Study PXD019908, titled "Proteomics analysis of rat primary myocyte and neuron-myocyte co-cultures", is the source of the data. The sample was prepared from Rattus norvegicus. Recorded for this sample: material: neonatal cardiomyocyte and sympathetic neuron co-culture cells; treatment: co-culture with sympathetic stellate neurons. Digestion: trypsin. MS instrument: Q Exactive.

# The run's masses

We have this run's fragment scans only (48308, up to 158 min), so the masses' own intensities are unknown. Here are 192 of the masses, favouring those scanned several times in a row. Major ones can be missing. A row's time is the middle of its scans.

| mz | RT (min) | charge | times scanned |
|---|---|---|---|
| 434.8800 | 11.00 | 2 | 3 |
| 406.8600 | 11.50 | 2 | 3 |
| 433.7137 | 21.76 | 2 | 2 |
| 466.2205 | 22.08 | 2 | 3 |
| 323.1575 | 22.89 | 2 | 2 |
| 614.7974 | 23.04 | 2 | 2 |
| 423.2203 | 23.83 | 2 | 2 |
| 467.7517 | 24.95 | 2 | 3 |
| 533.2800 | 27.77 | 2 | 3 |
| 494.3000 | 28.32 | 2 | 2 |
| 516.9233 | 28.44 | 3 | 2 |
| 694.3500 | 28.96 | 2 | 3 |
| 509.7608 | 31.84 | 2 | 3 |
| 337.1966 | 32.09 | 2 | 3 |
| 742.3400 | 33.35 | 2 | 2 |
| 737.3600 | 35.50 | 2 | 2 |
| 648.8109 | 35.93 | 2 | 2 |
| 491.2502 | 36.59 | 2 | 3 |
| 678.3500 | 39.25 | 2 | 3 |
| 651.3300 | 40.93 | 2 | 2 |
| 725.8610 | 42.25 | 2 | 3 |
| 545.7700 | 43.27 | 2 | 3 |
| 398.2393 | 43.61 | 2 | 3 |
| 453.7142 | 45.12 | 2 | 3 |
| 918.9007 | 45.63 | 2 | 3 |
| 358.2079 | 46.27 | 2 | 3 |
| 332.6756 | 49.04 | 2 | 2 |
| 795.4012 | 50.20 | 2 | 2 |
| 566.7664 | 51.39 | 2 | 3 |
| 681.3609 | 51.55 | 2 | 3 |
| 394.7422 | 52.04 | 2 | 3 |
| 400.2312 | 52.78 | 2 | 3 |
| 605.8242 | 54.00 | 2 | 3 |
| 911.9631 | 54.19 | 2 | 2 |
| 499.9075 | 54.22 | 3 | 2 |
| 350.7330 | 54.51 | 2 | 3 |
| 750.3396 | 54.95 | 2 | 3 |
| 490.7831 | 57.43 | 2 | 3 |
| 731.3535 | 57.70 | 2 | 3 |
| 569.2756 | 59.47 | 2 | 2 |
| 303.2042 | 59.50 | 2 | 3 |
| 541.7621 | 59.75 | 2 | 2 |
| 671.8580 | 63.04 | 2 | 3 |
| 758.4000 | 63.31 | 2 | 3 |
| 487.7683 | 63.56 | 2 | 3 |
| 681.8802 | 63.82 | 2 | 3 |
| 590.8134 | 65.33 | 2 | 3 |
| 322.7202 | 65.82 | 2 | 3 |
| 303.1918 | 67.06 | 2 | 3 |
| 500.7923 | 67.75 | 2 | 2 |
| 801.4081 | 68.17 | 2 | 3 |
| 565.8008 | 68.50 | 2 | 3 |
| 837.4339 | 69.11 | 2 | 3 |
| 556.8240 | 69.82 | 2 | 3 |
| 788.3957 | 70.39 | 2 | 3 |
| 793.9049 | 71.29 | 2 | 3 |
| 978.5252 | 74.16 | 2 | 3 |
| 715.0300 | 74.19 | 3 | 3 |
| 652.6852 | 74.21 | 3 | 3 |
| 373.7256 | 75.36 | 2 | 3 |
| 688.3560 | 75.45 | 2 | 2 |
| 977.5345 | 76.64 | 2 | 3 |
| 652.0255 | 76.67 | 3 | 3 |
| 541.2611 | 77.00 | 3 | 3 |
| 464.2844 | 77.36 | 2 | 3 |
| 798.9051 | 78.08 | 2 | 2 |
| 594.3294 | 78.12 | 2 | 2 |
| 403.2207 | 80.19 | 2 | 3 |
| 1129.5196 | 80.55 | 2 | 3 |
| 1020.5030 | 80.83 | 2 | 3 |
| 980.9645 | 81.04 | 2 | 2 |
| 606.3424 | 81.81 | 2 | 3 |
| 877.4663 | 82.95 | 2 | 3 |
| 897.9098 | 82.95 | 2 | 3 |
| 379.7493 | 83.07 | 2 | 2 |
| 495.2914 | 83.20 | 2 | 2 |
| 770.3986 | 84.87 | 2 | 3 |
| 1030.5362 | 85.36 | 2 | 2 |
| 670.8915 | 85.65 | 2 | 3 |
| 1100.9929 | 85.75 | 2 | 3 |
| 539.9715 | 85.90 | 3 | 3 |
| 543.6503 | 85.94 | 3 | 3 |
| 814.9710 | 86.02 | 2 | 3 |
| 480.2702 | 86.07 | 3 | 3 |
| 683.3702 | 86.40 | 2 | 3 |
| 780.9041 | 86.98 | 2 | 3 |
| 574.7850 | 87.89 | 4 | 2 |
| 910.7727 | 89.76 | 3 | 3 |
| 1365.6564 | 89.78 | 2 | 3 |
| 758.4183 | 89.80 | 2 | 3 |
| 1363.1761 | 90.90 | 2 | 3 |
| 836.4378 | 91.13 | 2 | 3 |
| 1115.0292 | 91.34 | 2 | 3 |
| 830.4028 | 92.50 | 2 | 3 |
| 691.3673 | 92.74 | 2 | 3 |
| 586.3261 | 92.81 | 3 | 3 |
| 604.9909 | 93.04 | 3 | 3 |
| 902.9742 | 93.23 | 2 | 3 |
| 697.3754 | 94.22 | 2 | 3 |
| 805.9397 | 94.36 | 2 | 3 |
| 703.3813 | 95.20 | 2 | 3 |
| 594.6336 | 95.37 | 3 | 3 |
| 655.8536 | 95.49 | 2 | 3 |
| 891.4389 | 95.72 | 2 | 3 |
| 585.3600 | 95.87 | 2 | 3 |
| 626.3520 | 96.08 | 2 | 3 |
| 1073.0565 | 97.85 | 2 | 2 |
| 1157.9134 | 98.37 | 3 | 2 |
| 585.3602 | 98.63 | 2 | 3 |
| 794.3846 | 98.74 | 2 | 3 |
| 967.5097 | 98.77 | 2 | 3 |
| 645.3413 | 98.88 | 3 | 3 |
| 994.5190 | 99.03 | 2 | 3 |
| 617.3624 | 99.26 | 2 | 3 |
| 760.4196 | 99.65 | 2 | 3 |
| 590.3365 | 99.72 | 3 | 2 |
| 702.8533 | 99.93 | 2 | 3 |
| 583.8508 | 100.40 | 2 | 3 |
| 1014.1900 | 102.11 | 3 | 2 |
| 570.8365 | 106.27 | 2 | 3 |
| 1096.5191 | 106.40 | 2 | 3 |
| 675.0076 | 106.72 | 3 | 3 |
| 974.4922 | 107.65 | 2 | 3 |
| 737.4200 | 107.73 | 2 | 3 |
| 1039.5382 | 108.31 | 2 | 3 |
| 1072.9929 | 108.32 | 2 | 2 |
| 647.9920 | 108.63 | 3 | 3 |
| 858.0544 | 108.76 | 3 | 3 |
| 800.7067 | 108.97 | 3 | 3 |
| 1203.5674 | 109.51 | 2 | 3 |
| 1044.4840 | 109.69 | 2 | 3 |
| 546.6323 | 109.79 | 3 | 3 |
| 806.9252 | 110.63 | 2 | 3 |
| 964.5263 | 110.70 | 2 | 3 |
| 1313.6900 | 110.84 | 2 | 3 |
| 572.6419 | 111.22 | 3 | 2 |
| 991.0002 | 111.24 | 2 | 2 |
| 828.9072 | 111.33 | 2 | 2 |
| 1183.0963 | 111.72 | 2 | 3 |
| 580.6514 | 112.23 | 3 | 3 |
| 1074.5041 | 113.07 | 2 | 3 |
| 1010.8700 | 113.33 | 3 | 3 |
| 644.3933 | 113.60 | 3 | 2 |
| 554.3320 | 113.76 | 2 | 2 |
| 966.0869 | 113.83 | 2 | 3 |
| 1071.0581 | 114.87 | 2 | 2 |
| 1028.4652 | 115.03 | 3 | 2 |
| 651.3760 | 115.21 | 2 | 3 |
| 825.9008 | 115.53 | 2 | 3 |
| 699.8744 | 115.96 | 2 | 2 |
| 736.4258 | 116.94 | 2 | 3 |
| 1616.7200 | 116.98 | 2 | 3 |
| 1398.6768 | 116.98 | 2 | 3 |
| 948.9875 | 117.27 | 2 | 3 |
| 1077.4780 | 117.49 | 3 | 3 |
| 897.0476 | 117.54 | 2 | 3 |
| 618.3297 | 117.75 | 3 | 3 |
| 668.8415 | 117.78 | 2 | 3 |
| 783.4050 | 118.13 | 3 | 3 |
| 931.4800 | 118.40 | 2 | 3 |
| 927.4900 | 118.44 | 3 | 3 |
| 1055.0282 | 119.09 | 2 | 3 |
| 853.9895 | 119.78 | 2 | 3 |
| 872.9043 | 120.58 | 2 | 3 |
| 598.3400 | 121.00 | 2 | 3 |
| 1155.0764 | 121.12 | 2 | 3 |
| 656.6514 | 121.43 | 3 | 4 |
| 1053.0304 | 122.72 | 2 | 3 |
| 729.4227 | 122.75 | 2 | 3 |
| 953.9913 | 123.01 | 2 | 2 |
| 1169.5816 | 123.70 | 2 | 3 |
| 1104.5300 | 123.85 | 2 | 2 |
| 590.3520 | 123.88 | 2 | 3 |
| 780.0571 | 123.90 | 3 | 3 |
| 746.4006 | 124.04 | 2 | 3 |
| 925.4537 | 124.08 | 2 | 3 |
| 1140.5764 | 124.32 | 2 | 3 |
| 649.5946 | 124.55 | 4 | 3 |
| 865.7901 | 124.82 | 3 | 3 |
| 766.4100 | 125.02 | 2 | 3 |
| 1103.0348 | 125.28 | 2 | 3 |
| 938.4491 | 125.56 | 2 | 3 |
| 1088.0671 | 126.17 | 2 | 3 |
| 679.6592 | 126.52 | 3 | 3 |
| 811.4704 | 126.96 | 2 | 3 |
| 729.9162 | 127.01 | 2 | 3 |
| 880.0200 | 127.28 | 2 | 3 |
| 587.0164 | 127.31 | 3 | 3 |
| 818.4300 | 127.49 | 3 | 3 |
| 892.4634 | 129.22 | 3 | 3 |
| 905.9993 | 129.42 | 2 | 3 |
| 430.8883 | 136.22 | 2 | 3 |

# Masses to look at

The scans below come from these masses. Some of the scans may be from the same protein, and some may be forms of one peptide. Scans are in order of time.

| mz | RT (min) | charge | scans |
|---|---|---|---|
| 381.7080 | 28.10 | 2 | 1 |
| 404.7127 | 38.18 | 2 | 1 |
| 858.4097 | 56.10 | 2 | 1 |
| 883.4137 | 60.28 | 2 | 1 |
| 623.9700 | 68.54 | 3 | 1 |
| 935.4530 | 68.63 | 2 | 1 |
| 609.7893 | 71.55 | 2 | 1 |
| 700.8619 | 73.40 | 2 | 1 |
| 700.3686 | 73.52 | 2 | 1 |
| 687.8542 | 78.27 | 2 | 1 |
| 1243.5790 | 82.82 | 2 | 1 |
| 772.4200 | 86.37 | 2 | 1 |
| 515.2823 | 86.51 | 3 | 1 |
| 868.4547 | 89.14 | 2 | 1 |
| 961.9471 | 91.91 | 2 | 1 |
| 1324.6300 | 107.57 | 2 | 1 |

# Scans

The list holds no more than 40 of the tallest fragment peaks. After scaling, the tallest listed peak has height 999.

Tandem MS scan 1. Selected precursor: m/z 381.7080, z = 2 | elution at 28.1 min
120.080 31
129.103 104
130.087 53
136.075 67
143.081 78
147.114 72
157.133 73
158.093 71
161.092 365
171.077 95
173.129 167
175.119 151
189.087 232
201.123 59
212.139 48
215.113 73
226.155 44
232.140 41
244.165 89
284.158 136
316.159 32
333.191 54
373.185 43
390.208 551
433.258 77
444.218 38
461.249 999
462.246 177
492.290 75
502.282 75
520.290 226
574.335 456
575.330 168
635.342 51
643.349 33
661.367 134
Rank 1: TSLAGTGR (confident, 99%)
Protein: Myosin-binding protein C, cardiac-type (Mybpc3, P56741)
Peak annotations:
m/z 175.12: y1 +R
m/z 232.14: y2 +G
m/z 333.19: y3 +T
m/z 390.21: y4 +G
m/z 461.25: y5 +A
m/z 574.34: y6 +L
m/z 661.37: y7 +S
m/z 189.09: b2 +TS
m/z 158.09: y1-NH3
m/z 215.11: y2-NH3
m/z 316.16: y3-NH3
m/z 373.19: y4-NH3
m/z 444.22: y5-NH3
m/z 643.35: y7-H2O
m/z 171.08: b2-H2O
m/z 284.16: b3-H2O
m/z 161.09: a2
m/z 173.13: internal-SL-CO
m/z 201.12: internal-SL

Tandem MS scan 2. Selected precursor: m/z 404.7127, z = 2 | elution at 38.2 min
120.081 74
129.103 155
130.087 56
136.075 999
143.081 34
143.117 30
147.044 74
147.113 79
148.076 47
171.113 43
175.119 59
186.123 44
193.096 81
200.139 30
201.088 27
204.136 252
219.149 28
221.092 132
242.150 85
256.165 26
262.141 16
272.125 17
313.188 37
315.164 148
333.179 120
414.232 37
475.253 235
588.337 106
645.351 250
Rank 1: YGLAAEGK (confident, 99%)
Protein: Myosin-binding protein C, cardiac-type (Mybpc3, P56741)
Peak annotations:
m/z 147.11: y1 +K
m/z 204.14: y2 +G
m/z 333.18: y3 +E
m/z 475.25: y5 +AA
m/z 588.34: y6 +L
m/z 645.35: y7 +G
m/z 221.09: b2 +YG
m/z 129.10: y1-H2O
m/z 130.09: y1-NH3
m/z 186.12: y2-H2O
m/z 315.16: y3-H2O
m/z 193.10: a2
m/z 143.08: internal-AA
m/z 143.12: internal-GL-CO
m/z 171.11: internal-GL
m/z 201.09: internal-AE
m/z 242.15: internal-GLA
m/z 256.17: internal-LAA
m/z 272.13: internal-AAE
m/z 313.19: internal-GLAA
m/z 136.08: imm Y

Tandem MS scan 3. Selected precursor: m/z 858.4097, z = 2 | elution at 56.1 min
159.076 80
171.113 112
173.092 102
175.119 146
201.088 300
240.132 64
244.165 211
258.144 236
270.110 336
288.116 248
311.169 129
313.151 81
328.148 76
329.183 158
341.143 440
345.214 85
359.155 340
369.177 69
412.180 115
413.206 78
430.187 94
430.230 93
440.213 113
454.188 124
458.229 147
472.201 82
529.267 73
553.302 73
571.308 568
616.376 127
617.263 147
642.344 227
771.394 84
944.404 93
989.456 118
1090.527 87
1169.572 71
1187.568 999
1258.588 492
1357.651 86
Rank 1: AESAVAPTSMEAPETPK (confident, 99%)
Protein: Myosin-binding protein C, cardiac-type (Mybpc3, P56741)
Peak annotations:
m/z 244.17: y2 +PK
m/z 345.21: y3 +T
m/z 571.31: y5 +PE
m/z 642.34: y6 +A
m/z 771.39: y7 +E
m/z 989.46: y9 +SM
m/z 1090.53: y10 +T
m/z 1187.57: y11 +P
m/z 1258.59: y12 +A
m/z 1357.65: y13 +V
m/z 201.09: b2 +AE
m/z 288.12: b3 +S
m/z 359.16: b4 +A
m/z 458.23: b5 +V
m/z 529.27: b6 +A
m/z 553.30: y5-H2O
m/z 1169.57: y11-H2O
m/z 270.11: b3-H2O
m/z 341.14: b4-H2O
m/z 440.21: b5-H2O
m/z 173.09: a2
m/z 430.23: a5
m/z 159.08: internal-SA
m/z 171.11: internal-AV
m/z 240.13: internal-SAV-H2O
m/z 258.14: internal-SAV
m/z 328.15: internal-PET
m/z 329.18: internal-SAVA
m/z 617.26: internal-PTSMEA

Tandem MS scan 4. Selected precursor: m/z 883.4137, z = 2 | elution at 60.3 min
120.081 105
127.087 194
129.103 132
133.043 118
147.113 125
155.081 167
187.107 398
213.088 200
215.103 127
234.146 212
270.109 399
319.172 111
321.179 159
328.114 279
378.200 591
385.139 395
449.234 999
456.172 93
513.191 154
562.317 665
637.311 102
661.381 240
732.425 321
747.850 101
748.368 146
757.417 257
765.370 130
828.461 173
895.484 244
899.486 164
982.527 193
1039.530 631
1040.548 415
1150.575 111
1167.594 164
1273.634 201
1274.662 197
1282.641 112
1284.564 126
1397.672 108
Rank 1: DVGPDDQGSYAVIAGSSK (confident, 99%)
Protein: Myosin-binding protein C, cardiac-type (Mybpc3, P56741)
Peak annotations:
m/z 147.11: y1 +K
m/z 234.15: y2 +S
m/z 321.18: y3 +S
m/z 378.20: y4 +G
m/z 449.23: y5 +A
m/z 562.32: y6 +I
m/z 661.38: y7 +V
m/z 732.43: y8 +A
m/z 895.48: y9 +Y
m/z 982.53: y10 +S
m/z 1039.53: y11 +G
m/z 1167.59: y12 +Q
m/z 1282.64: y13 +D
m/z 1397.67: y14 +D
m/z 747.85: y15 2+ +P
m/z 215.10: b2 +DV
m/z 129.10: y1-H2O
m/z 1150.58: y12-NH3
m/z 187.11: a2
m/z 127.09: internal-GP-CO
m/z 155.08: internal-GP
m/z 213.09: internal-PD
m/z 270.11: internal-GPD
m/z 328.11: internal-PDD
m/z 385.14: internal-GPDD
m/z 456.17: internal-PDDQ
m/z 513.19: internal-PDDQG

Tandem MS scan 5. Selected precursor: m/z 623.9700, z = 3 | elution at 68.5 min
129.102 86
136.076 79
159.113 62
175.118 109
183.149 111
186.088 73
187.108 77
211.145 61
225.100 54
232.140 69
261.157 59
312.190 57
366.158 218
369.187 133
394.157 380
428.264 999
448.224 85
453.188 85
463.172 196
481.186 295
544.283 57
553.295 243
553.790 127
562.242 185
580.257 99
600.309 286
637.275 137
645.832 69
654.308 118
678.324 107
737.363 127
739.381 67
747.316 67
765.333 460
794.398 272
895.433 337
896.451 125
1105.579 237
Rank 1: C[+39.9949]LHSVGQPLTGHGDPVGR (leaning, 70%); else none of these (doubtful, 30%)
Protein: Phosphoenolpyruvate carboxykinase [GTP], mitochondrial (Pck2, F1LQJ7), if the peptide is right
Peak annotations:
m/z 175.12: y1 +R
m/z 232.14: y2 +G
m/z 428.26: y4 +PV
m/z 600.31: y6 +GD
m/z 737.36: y7 +H
m/z 369.19: y7 2+
m/z 794.40: y8 +G
m/z 895.43: y9 +T
m/z 448.22: y9 2+
m/z 1105.58: y11 +PL
m/z 553.30: y11 2+
m/z 645.83: y13 2+ +GQ
m/z 394.16: b3 +C[+39.9949]LH
m/z 481.19: b4 +S
m/z 580.26: b5 +V
m/z 637.28: b6 +G
m/z 765.33: b7 +Q
m/z 544.28: y11-H2O 2+
m/z 463.17: b4-H2O
m/z 562.24: b5-H2O
m/z 747.32: b7-H2O
m/z 366.16: a3
m/z 453.19: a4
m/z 159.11: internal-SV-CO
m/z 183.15: internal-PL-CO
m/z 186.09: internal-GQ
m/z 187.11: internal-SV
m/z 211.15: internal-PL
m/z 225.10: internal-HS
m/z 312.19: internal-PLT

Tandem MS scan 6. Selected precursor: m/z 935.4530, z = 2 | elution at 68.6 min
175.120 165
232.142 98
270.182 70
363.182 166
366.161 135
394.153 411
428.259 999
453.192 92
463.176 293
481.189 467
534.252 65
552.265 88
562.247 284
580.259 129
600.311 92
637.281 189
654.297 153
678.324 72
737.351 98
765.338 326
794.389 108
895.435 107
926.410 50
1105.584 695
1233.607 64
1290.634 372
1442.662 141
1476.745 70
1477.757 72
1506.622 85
Rank 1: C[+39.9949]LHSVGQPLTGHGDPVGR (leaning, 70%); else none of these (doubtful, 30%)
Protein: Phosphoenolpyruvate carboxykinase [GTP], mitochondrial (Pck2, F1LQJ7), if the peptide is right
Peak annotations:
m/z 175.12: y1 +R
m/z 232.14: y2 +G
m/z 428.26: y4 +PV
m/z 600.31: y6 +GD
m/z 794.39: y8 +GH
m/z 895.44: y9 +T
m/z 1105.58: y11 +PL
m/z 1290.63: y13 +GQ
m/z 1476.75: y15 +SV
m/z 394.15: b3 +C[+39.9949]LH
m/z 481.19: b4 +S
m/z 580.26: b5 +V
m/z 637.28: b6 +G
m/z 765.34: b7 +Q
m/z 1442.66: b14
m/z 463.18: b4-H2O
m/z 562.25: b5-H2O
m/z 366.16: a3
m/z 453.19: a4
m/z 552.27: a5
m/z 1477.76: y15 isotope

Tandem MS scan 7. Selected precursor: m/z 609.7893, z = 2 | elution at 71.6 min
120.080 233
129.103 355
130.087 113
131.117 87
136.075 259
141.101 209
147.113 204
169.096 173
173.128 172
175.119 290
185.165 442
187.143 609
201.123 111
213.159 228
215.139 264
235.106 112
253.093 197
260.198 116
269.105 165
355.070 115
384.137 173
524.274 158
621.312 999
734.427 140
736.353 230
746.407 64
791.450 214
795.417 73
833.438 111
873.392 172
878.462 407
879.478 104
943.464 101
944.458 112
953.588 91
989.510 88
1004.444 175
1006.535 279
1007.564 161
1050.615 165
Rank 1: TIMHDPFAMR (confident, 99%)
Protein: Phosphoenolpyruvate carboxykinase [GTP], mitochondrial (Pck2, F1LQJ7)
Peak annotations:
m/z 175.12: y1 +R
m/z 524.27: y4 +FAM
m/z 621.31: y5 +P
m/z 736.35: y6 +D
m/z 873.39: y7 +H
m/z 1004.44: y8 +M
m/z 215.14: b2 +TI
m/z 187.14: a2
m/z 120.08: imm F

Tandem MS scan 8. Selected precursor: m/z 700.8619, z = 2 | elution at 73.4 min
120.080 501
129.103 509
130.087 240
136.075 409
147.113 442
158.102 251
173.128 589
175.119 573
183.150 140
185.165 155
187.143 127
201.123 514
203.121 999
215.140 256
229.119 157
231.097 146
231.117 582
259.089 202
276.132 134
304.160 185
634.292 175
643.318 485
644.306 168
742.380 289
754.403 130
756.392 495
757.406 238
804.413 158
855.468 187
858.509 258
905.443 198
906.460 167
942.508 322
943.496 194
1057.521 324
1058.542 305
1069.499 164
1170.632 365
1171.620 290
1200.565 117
Rank 1: MVLDSVLTTHER (confident, 99%)
Protein: Mitochondrial ribosomal protein L48 (Mrpl48, A0ABK0LPD6)
Peak annotations:
m/z 175.12: y1 +R
m/z 304.16: y2 +E
m/z 643.32: y5 +TTH
m/z 756.39: y6 +L
m/z 855.47: y7 +V
m/z 942.51: y8 +S
m/z 1057.52: y9 +D
m/z 1170.63: y10 +L
m/z 231.12: b2 +MV
m/z 203.12: a2

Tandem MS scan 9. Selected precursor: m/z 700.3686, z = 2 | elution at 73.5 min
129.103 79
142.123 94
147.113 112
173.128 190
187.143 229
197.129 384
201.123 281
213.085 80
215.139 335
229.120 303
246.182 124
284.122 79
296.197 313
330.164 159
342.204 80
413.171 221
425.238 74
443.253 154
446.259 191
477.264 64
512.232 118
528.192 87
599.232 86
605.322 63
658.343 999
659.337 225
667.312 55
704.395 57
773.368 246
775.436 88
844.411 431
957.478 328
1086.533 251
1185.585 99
Rank 1: LTVELADPDAEVK (confident, 99%)
Protein: Myosin-binding protein C, cardiac-type (Mybpc3, P56741)
Peak annotations:
m/z 147.11: y1 +K
m/z 246.18: y2 +V
m/z 446.26: y4 +AE
m/z 658.34: y6 +PD
m/z 773.37: y7 +D
m/z 844.41: y8 +A
m/z 957.48: y9 +L
m/z 1086.53: y10 +E
m/z 1185.59: y11 +V
m/z 215.14: b2 +LT
m/z 443.25: b4 +VE
m/z 129.10: y1-H2O
m/z 197.13: b2-H2O
m/z 296.20: b3-H2O
m/z 425.24: b4-H2O
m/z 187.14: a2
m/z 173.13: internal-TV-CO
m/z 201.12: internal-TV
m/z 213.09: internal-DP
m/z 229.12: internal-VE
m/z 284.12: internal-ADP
m/z 330.16: internal-TVE
m/z 342.20: internal-VEL
m/z 512.23: internal-PDAEV

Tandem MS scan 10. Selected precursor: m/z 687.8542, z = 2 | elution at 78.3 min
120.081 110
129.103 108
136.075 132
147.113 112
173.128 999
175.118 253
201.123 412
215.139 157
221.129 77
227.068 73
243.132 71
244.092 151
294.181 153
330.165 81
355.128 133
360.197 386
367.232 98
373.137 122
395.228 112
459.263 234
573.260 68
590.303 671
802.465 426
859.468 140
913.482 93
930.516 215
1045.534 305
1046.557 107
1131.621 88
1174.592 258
Rank 1: SLEDQLVMVGQR (confident, 99%)
Protein: Myosin-binding protein C, cardiac-type (Mybpc3, P56741)
Peak annotations:
m/z 175.12: y1 +R
m/z 360.20: y3 +GQ
m/z 459.26: y4 +V
m/z 590.30: y5 +M
m/z 802.47: y7 +LV
m/z 930.52: y8 +Q
m/z 1045.53: y9 +D
m/z 1174.59: y10 +E
m/z 201.12: b2 +SL
m/z 330.17: b3 +E
m/z 573.26: b5 +DQ
m/z 913.48: y8-NH3
m/z 173.13: a2
m/z 215.14: internal-LE-CO
m/z 243.13: internal-LE
m/z 244.09: internal-DQ

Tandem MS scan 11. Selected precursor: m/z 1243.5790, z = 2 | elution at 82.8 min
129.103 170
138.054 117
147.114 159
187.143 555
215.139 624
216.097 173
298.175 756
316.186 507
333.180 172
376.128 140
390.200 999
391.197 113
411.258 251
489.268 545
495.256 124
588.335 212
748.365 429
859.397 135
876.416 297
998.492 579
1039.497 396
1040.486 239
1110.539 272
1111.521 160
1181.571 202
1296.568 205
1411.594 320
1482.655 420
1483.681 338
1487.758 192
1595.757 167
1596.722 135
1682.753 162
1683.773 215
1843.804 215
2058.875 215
Rank 1: TLTISQC[+57.0215]SLADDAAYQC[+57.0215]VVGGEK (confident, 99%)
Protein: Myosin-binding protein C, cardiac-type (Mybpc3, P56741)
Peak annotations:
m/z 147.11: y1 +K
m/z 333.18: y3 +GE
m/z 390.20: y4 +G
m/z 489.27: y5 +V
m/z 588.34: y6 +V
m/z 748.37: y7 +C[+57.0215]
m/z 876.42: y8 +Q
m/z 1039.50: y9 +Y
m/z 1110.54: y10 +A
m/z 1181.57: y11 +A
m/z 1296.57: y12 +D
m/z 1411.59: y13 +D
m/z 1482.66: y14 +A
m/z 1595.76: y15 +L
m/z 1682.75: y16 +S
m/z 215.14: b2 +TL
m/z 316.19: b3 +T
m/z 129.10: y1-H2O
m/z 859.40: y8-NH3
m/z 298.18: b3-H2O
m/z 411.26: b4-H2O
m/z 187.14: a2
m/z 216.10: internal-SQ
m/z 376.13: internal-SQC[+57.0215]

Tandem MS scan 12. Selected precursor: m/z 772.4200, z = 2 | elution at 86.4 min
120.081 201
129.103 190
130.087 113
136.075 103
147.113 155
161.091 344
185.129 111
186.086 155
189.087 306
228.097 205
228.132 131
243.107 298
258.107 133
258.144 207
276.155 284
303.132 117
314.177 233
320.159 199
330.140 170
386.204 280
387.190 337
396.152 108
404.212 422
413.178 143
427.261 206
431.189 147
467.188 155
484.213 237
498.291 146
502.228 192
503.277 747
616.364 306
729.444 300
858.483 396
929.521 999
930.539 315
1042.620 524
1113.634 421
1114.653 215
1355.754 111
Rank 1: TSGGQALAELIVQEK (confident, 99%)
Protein: Myosin-binding protein C, cardiac-type (Mybpc3, P56741)
Peak annotations:
m/z 147.11: y1 +K
m/z 276.16: y2 +E
m/z 404.21: y3 +Q
m/z 503.28: y4 +V
m/z 616.36: y5 +I
m/z 729.44: y6 +L
m/z 858.48: y7 +E
m/z 929.52: y8 +A
m/z 1042.62: y9 +L
m/z 1113.63: y10 +A
m/z 1355.75: y13 +GGQ
m/z 189.09: b2 +TS
m/z 303.13: b4 +GG
m/z 431.19: b5 +Q
m/z 502.23: b6 +A
m/z 129.10: y1-H2O
m/z 130.09: y1-NH3
m/z 258.14: y2-H2O
m/z 386.20: y3-H2O
m/z 387.19: y3-NH3
m/z 228.10: b3-H2O
m/z 413.18: b5-H2O
m/z 484.21: b6-H2O
m/z 161.09: a2
m/z 185.13: internal-AL
m/z 186.09: internal-GQ
m/z 228.13: internal-VQ
m/z 243.11: internal-GGQ
m/z 258.11: internal-QE
m/z 330.14: internal-SGGQ

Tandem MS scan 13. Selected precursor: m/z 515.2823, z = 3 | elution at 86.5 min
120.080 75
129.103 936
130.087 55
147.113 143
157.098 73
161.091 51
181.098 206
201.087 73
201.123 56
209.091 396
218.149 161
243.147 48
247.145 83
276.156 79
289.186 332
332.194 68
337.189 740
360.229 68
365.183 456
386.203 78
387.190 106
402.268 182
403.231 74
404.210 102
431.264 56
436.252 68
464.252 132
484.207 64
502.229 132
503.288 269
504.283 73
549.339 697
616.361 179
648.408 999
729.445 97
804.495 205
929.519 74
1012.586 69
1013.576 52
The same neutral mass as scan 12, in a different charge state and at about the same time. Shared peaks include that scan's b6, y1, y2, y3, y4, y5, y6 and y8.
Rank 1: TSGGQALAELIVQEK (confident, 99%)
Protein: Myosin-binding protein C, cardiac-type (Mybpc3, P56741)
Peak annotations:
m/z 147.11: y1 +K
m/z 276.16: y2 +E
m/z 404.21: y3 +Q
m/z 503.29: y4 +V
m/z 616.36: y5 +I
m/z 729.45: y6 +L
m/z 929.52: y8 +AE
m/z 502.23: b6
m/z 129.10: y1-H2O
m/z 130.09: y1-NH3
m/z 386.20: y3-H2O
m/z 387.19: y3-NH3
m/z 484.21: b6-H2O
m/z 161.09: a2

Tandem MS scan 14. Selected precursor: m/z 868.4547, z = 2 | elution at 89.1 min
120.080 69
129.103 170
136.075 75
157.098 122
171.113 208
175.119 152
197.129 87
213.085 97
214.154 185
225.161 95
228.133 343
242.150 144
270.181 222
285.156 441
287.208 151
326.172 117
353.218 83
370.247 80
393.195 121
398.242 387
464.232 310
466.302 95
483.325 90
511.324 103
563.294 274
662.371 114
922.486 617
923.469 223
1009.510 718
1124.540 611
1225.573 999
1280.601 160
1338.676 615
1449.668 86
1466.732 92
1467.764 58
Rank 1: IGVQLTDSPYVVASMR (confident, 99%)
Protein: Phosphoenolpyruvate carboxykinase [GTP], mitochondrial (Pck2, F1LQJ7)
Peak annotations:
m/z 175.12: y1 +R
m/z 393.20: y3 +SM
m/z 464.23: y4 +A
m/z 563.29: y5 +V
m/z 662.37: y6 +V
m/z 922.49: y8 +PY
m/z 1009.51: y9 +S
m/z 1124.54: y10 +D
m/z 1225.57: y11 +T
m/z 1338.68: y12 +L
m/z 1466.73: y13 +Q
m/z 171.11: b2 +IG
m/z 270.18: b3 +V
m/z 398.24: b4 +Q
m/z 511.32: b5 +L
m/z 370.25: a4
m/z 483.33: a5
m/z 129.10: internal-GV-CO
m/z 157.10: internal-GV
m/z 214.15: internal-QL-CO
m/z 228.13: internal-VQ
m/z 242.15: internal-QL
m/z 285.16: internal-GVQ
m/z 136.08: imm Y

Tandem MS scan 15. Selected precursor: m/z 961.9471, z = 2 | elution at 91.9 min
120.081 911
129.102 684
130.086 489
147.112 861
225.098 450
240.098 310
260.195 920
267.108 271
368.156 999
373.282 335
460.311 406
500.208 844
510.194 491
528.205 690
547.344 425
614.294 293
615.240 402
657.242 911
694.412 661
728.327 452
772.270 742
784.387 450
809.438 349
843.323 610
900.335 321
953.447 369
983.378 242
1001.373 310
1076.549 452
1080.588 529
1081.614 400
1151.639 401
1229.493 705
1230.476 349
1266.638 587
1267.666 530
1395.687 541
Rank 1: TSDSHEDAGTLDFSSLLK (confident, 99%)
Protein: Myosin-binding protein C, cardiac-type (Mybpc3, P56741)
Peak annotations:
m/z 147.11: y1 +K
m/z 260.20: y2 +L
m/z 373.28: y3 +L
m/z 460.31: y4 +S
m/z 547.34: y5 +S
m/z 694.41: y6 +F
m/z 809.44: y7 +D
m/z 1080.59: y10 +GTL
m/z 1151.64: y11 +A
m/z 1266.64: y12 +D
m/z 1395.69: y13 +E
m/z 528.21: b5
m/z 657.24: b6 +E
m/z 772.27: b7 +D
m/z 843.32: b8 +A
m/z 900.34: b9 +G
m/z 1001.37: b10 +T
m/z 1229.49: b12 +LD
m/z 615.24: b12 2+
m/z 129.10: y1-H2O
m/z 130.09: y1-NH3
m/z 510.19: b5-H2O
m/z 983.38: b10-H2O
m/z 500.21: a5
m/z 953.45: precursor-NH3 2+
m/z 225.10: internal-SH
m/z 267.11: internal-HE
m/z 120.08: imm F

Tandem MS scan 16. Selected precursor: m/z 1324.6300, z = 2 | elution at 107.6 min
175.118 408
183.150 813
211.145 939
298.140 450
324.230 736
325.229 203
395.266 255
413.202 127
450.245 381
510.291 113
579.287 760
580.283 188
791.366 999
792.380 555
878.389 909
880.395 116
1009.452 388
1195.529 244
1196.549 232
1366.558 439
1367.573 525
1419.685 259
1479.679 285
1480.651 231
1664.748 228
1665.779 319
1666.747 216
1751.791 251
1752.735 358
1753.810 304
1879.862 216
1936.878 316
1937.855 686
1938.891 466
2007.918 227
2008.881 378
Rank 1: DTVPLLAGGASGQLGN[+0.9840]WMSPDEFQR as its M+1 isotope (fairly confident, 90%)
Protein: Phosphoenolpyruvate carboxykinase [GTP], mitochondrial (Pck2, F1LQJ7)
Peak annotations:
m/z 175.12: y1 +R
m/z 450.25: y3 +FQ
m/z 579.29: y4 +E
m/z 791.37: y6 +PD
m/z 878.39: y7 +S
m/z 1009.45: y8 +M
m/z 1195.53: y9 +W
m/z 1367.57: y11 +GN[+0.9840]
m/z 1480.65: y12 +L
m/z 1752.74: y15 +SGQ
m/z 1937.86: y18 +GGA
m/z 2008.88: y19 +A
m/z 413.20: b4
m/z 298.14: b3-H2O
m/z 1936.88: b20-NH3
m/z 183.15: internal-PL-CO
m/z 211.15: internal-PL
m/z 324.23: internal-PLL
m/z 395.27: internal-PLLA

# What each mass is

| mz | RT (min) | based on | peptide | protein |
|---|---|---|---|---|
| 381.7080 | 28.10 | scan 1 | TSLAGTGR | Mybpc3 |
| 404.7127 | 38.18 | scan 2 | YGLAAEGK | Mybpc3 |
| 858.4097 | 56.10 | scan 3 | AESAVAPTSMEAPETPK | Mybpc3 |
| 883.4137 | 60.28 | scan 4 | DVGPDDQGSYAVIAGSSK | Mybpc3 |
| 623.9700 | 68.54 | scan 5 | C[+39.9949]LHSVGQPLTGHGDPVGR (uncertain) | Pck2, if the peptide is right |
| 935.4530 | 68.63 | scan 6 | C[+39.9949]LHSVGQPLTGHGDPVGR (uncertain) | Pck2, if the peptide is right |
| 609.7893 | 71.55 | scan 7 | TIMHDPFAMR | Pck2 |
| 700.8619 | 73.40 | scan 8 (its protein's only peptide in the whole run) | MVLDSVLTTHER | Mrpl48 (rests on one peptide) |
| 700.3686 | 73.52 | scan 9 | LTVELADPDAEVK | Mybpc3 |
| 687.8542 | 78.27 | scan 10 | SLEDQLVMVGQR | Mybpc3 |
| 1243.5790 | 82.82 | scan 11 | TLTISQC[+57.0215]SLADDAAYQC[+57.0215]VVGGEK | Mybpc3 |
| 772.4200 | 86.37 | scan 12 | TSGGQALAELIVQEK | Mybpc3 |
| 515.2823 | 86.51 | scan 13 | TSGGQALAELIVQEK | Mybpc3 |
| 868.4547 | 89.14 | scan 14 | IGVQLTDSPYVVASMR | Pck2 |
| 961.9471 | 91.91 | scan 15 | TSDSHEDAGTLDFSSLLK | Mybpc3 |
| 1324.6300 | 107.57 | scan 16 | DTVPLLAGGASGQLGN[+0.9840]WMSPDEFQR as its M+1 isotope | Pck2 |

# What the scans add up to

- Scans 1, 2, 3, 4, 9, 10, 11, 12, 13 and 15: 9 peptides of Myosin-binding protein C, cardiac-type (Mybpc3, P56741). These scans cover residues 55-62, 70-87, 103-119, 278-285, 287-304, 384-396, 420-442, 459-470 and 529-543 of its 1274 residues.
- Scans 7, 14 and 16: 3 peptides of Phosphoenolpyruvate carboxykinase [GTP], mitochondrial (Pck2, F1LQJ7). These scans cover residues 145-169, 201-216 and 519-528 of its 667 residues. Scans 5 and 6 may belong here too.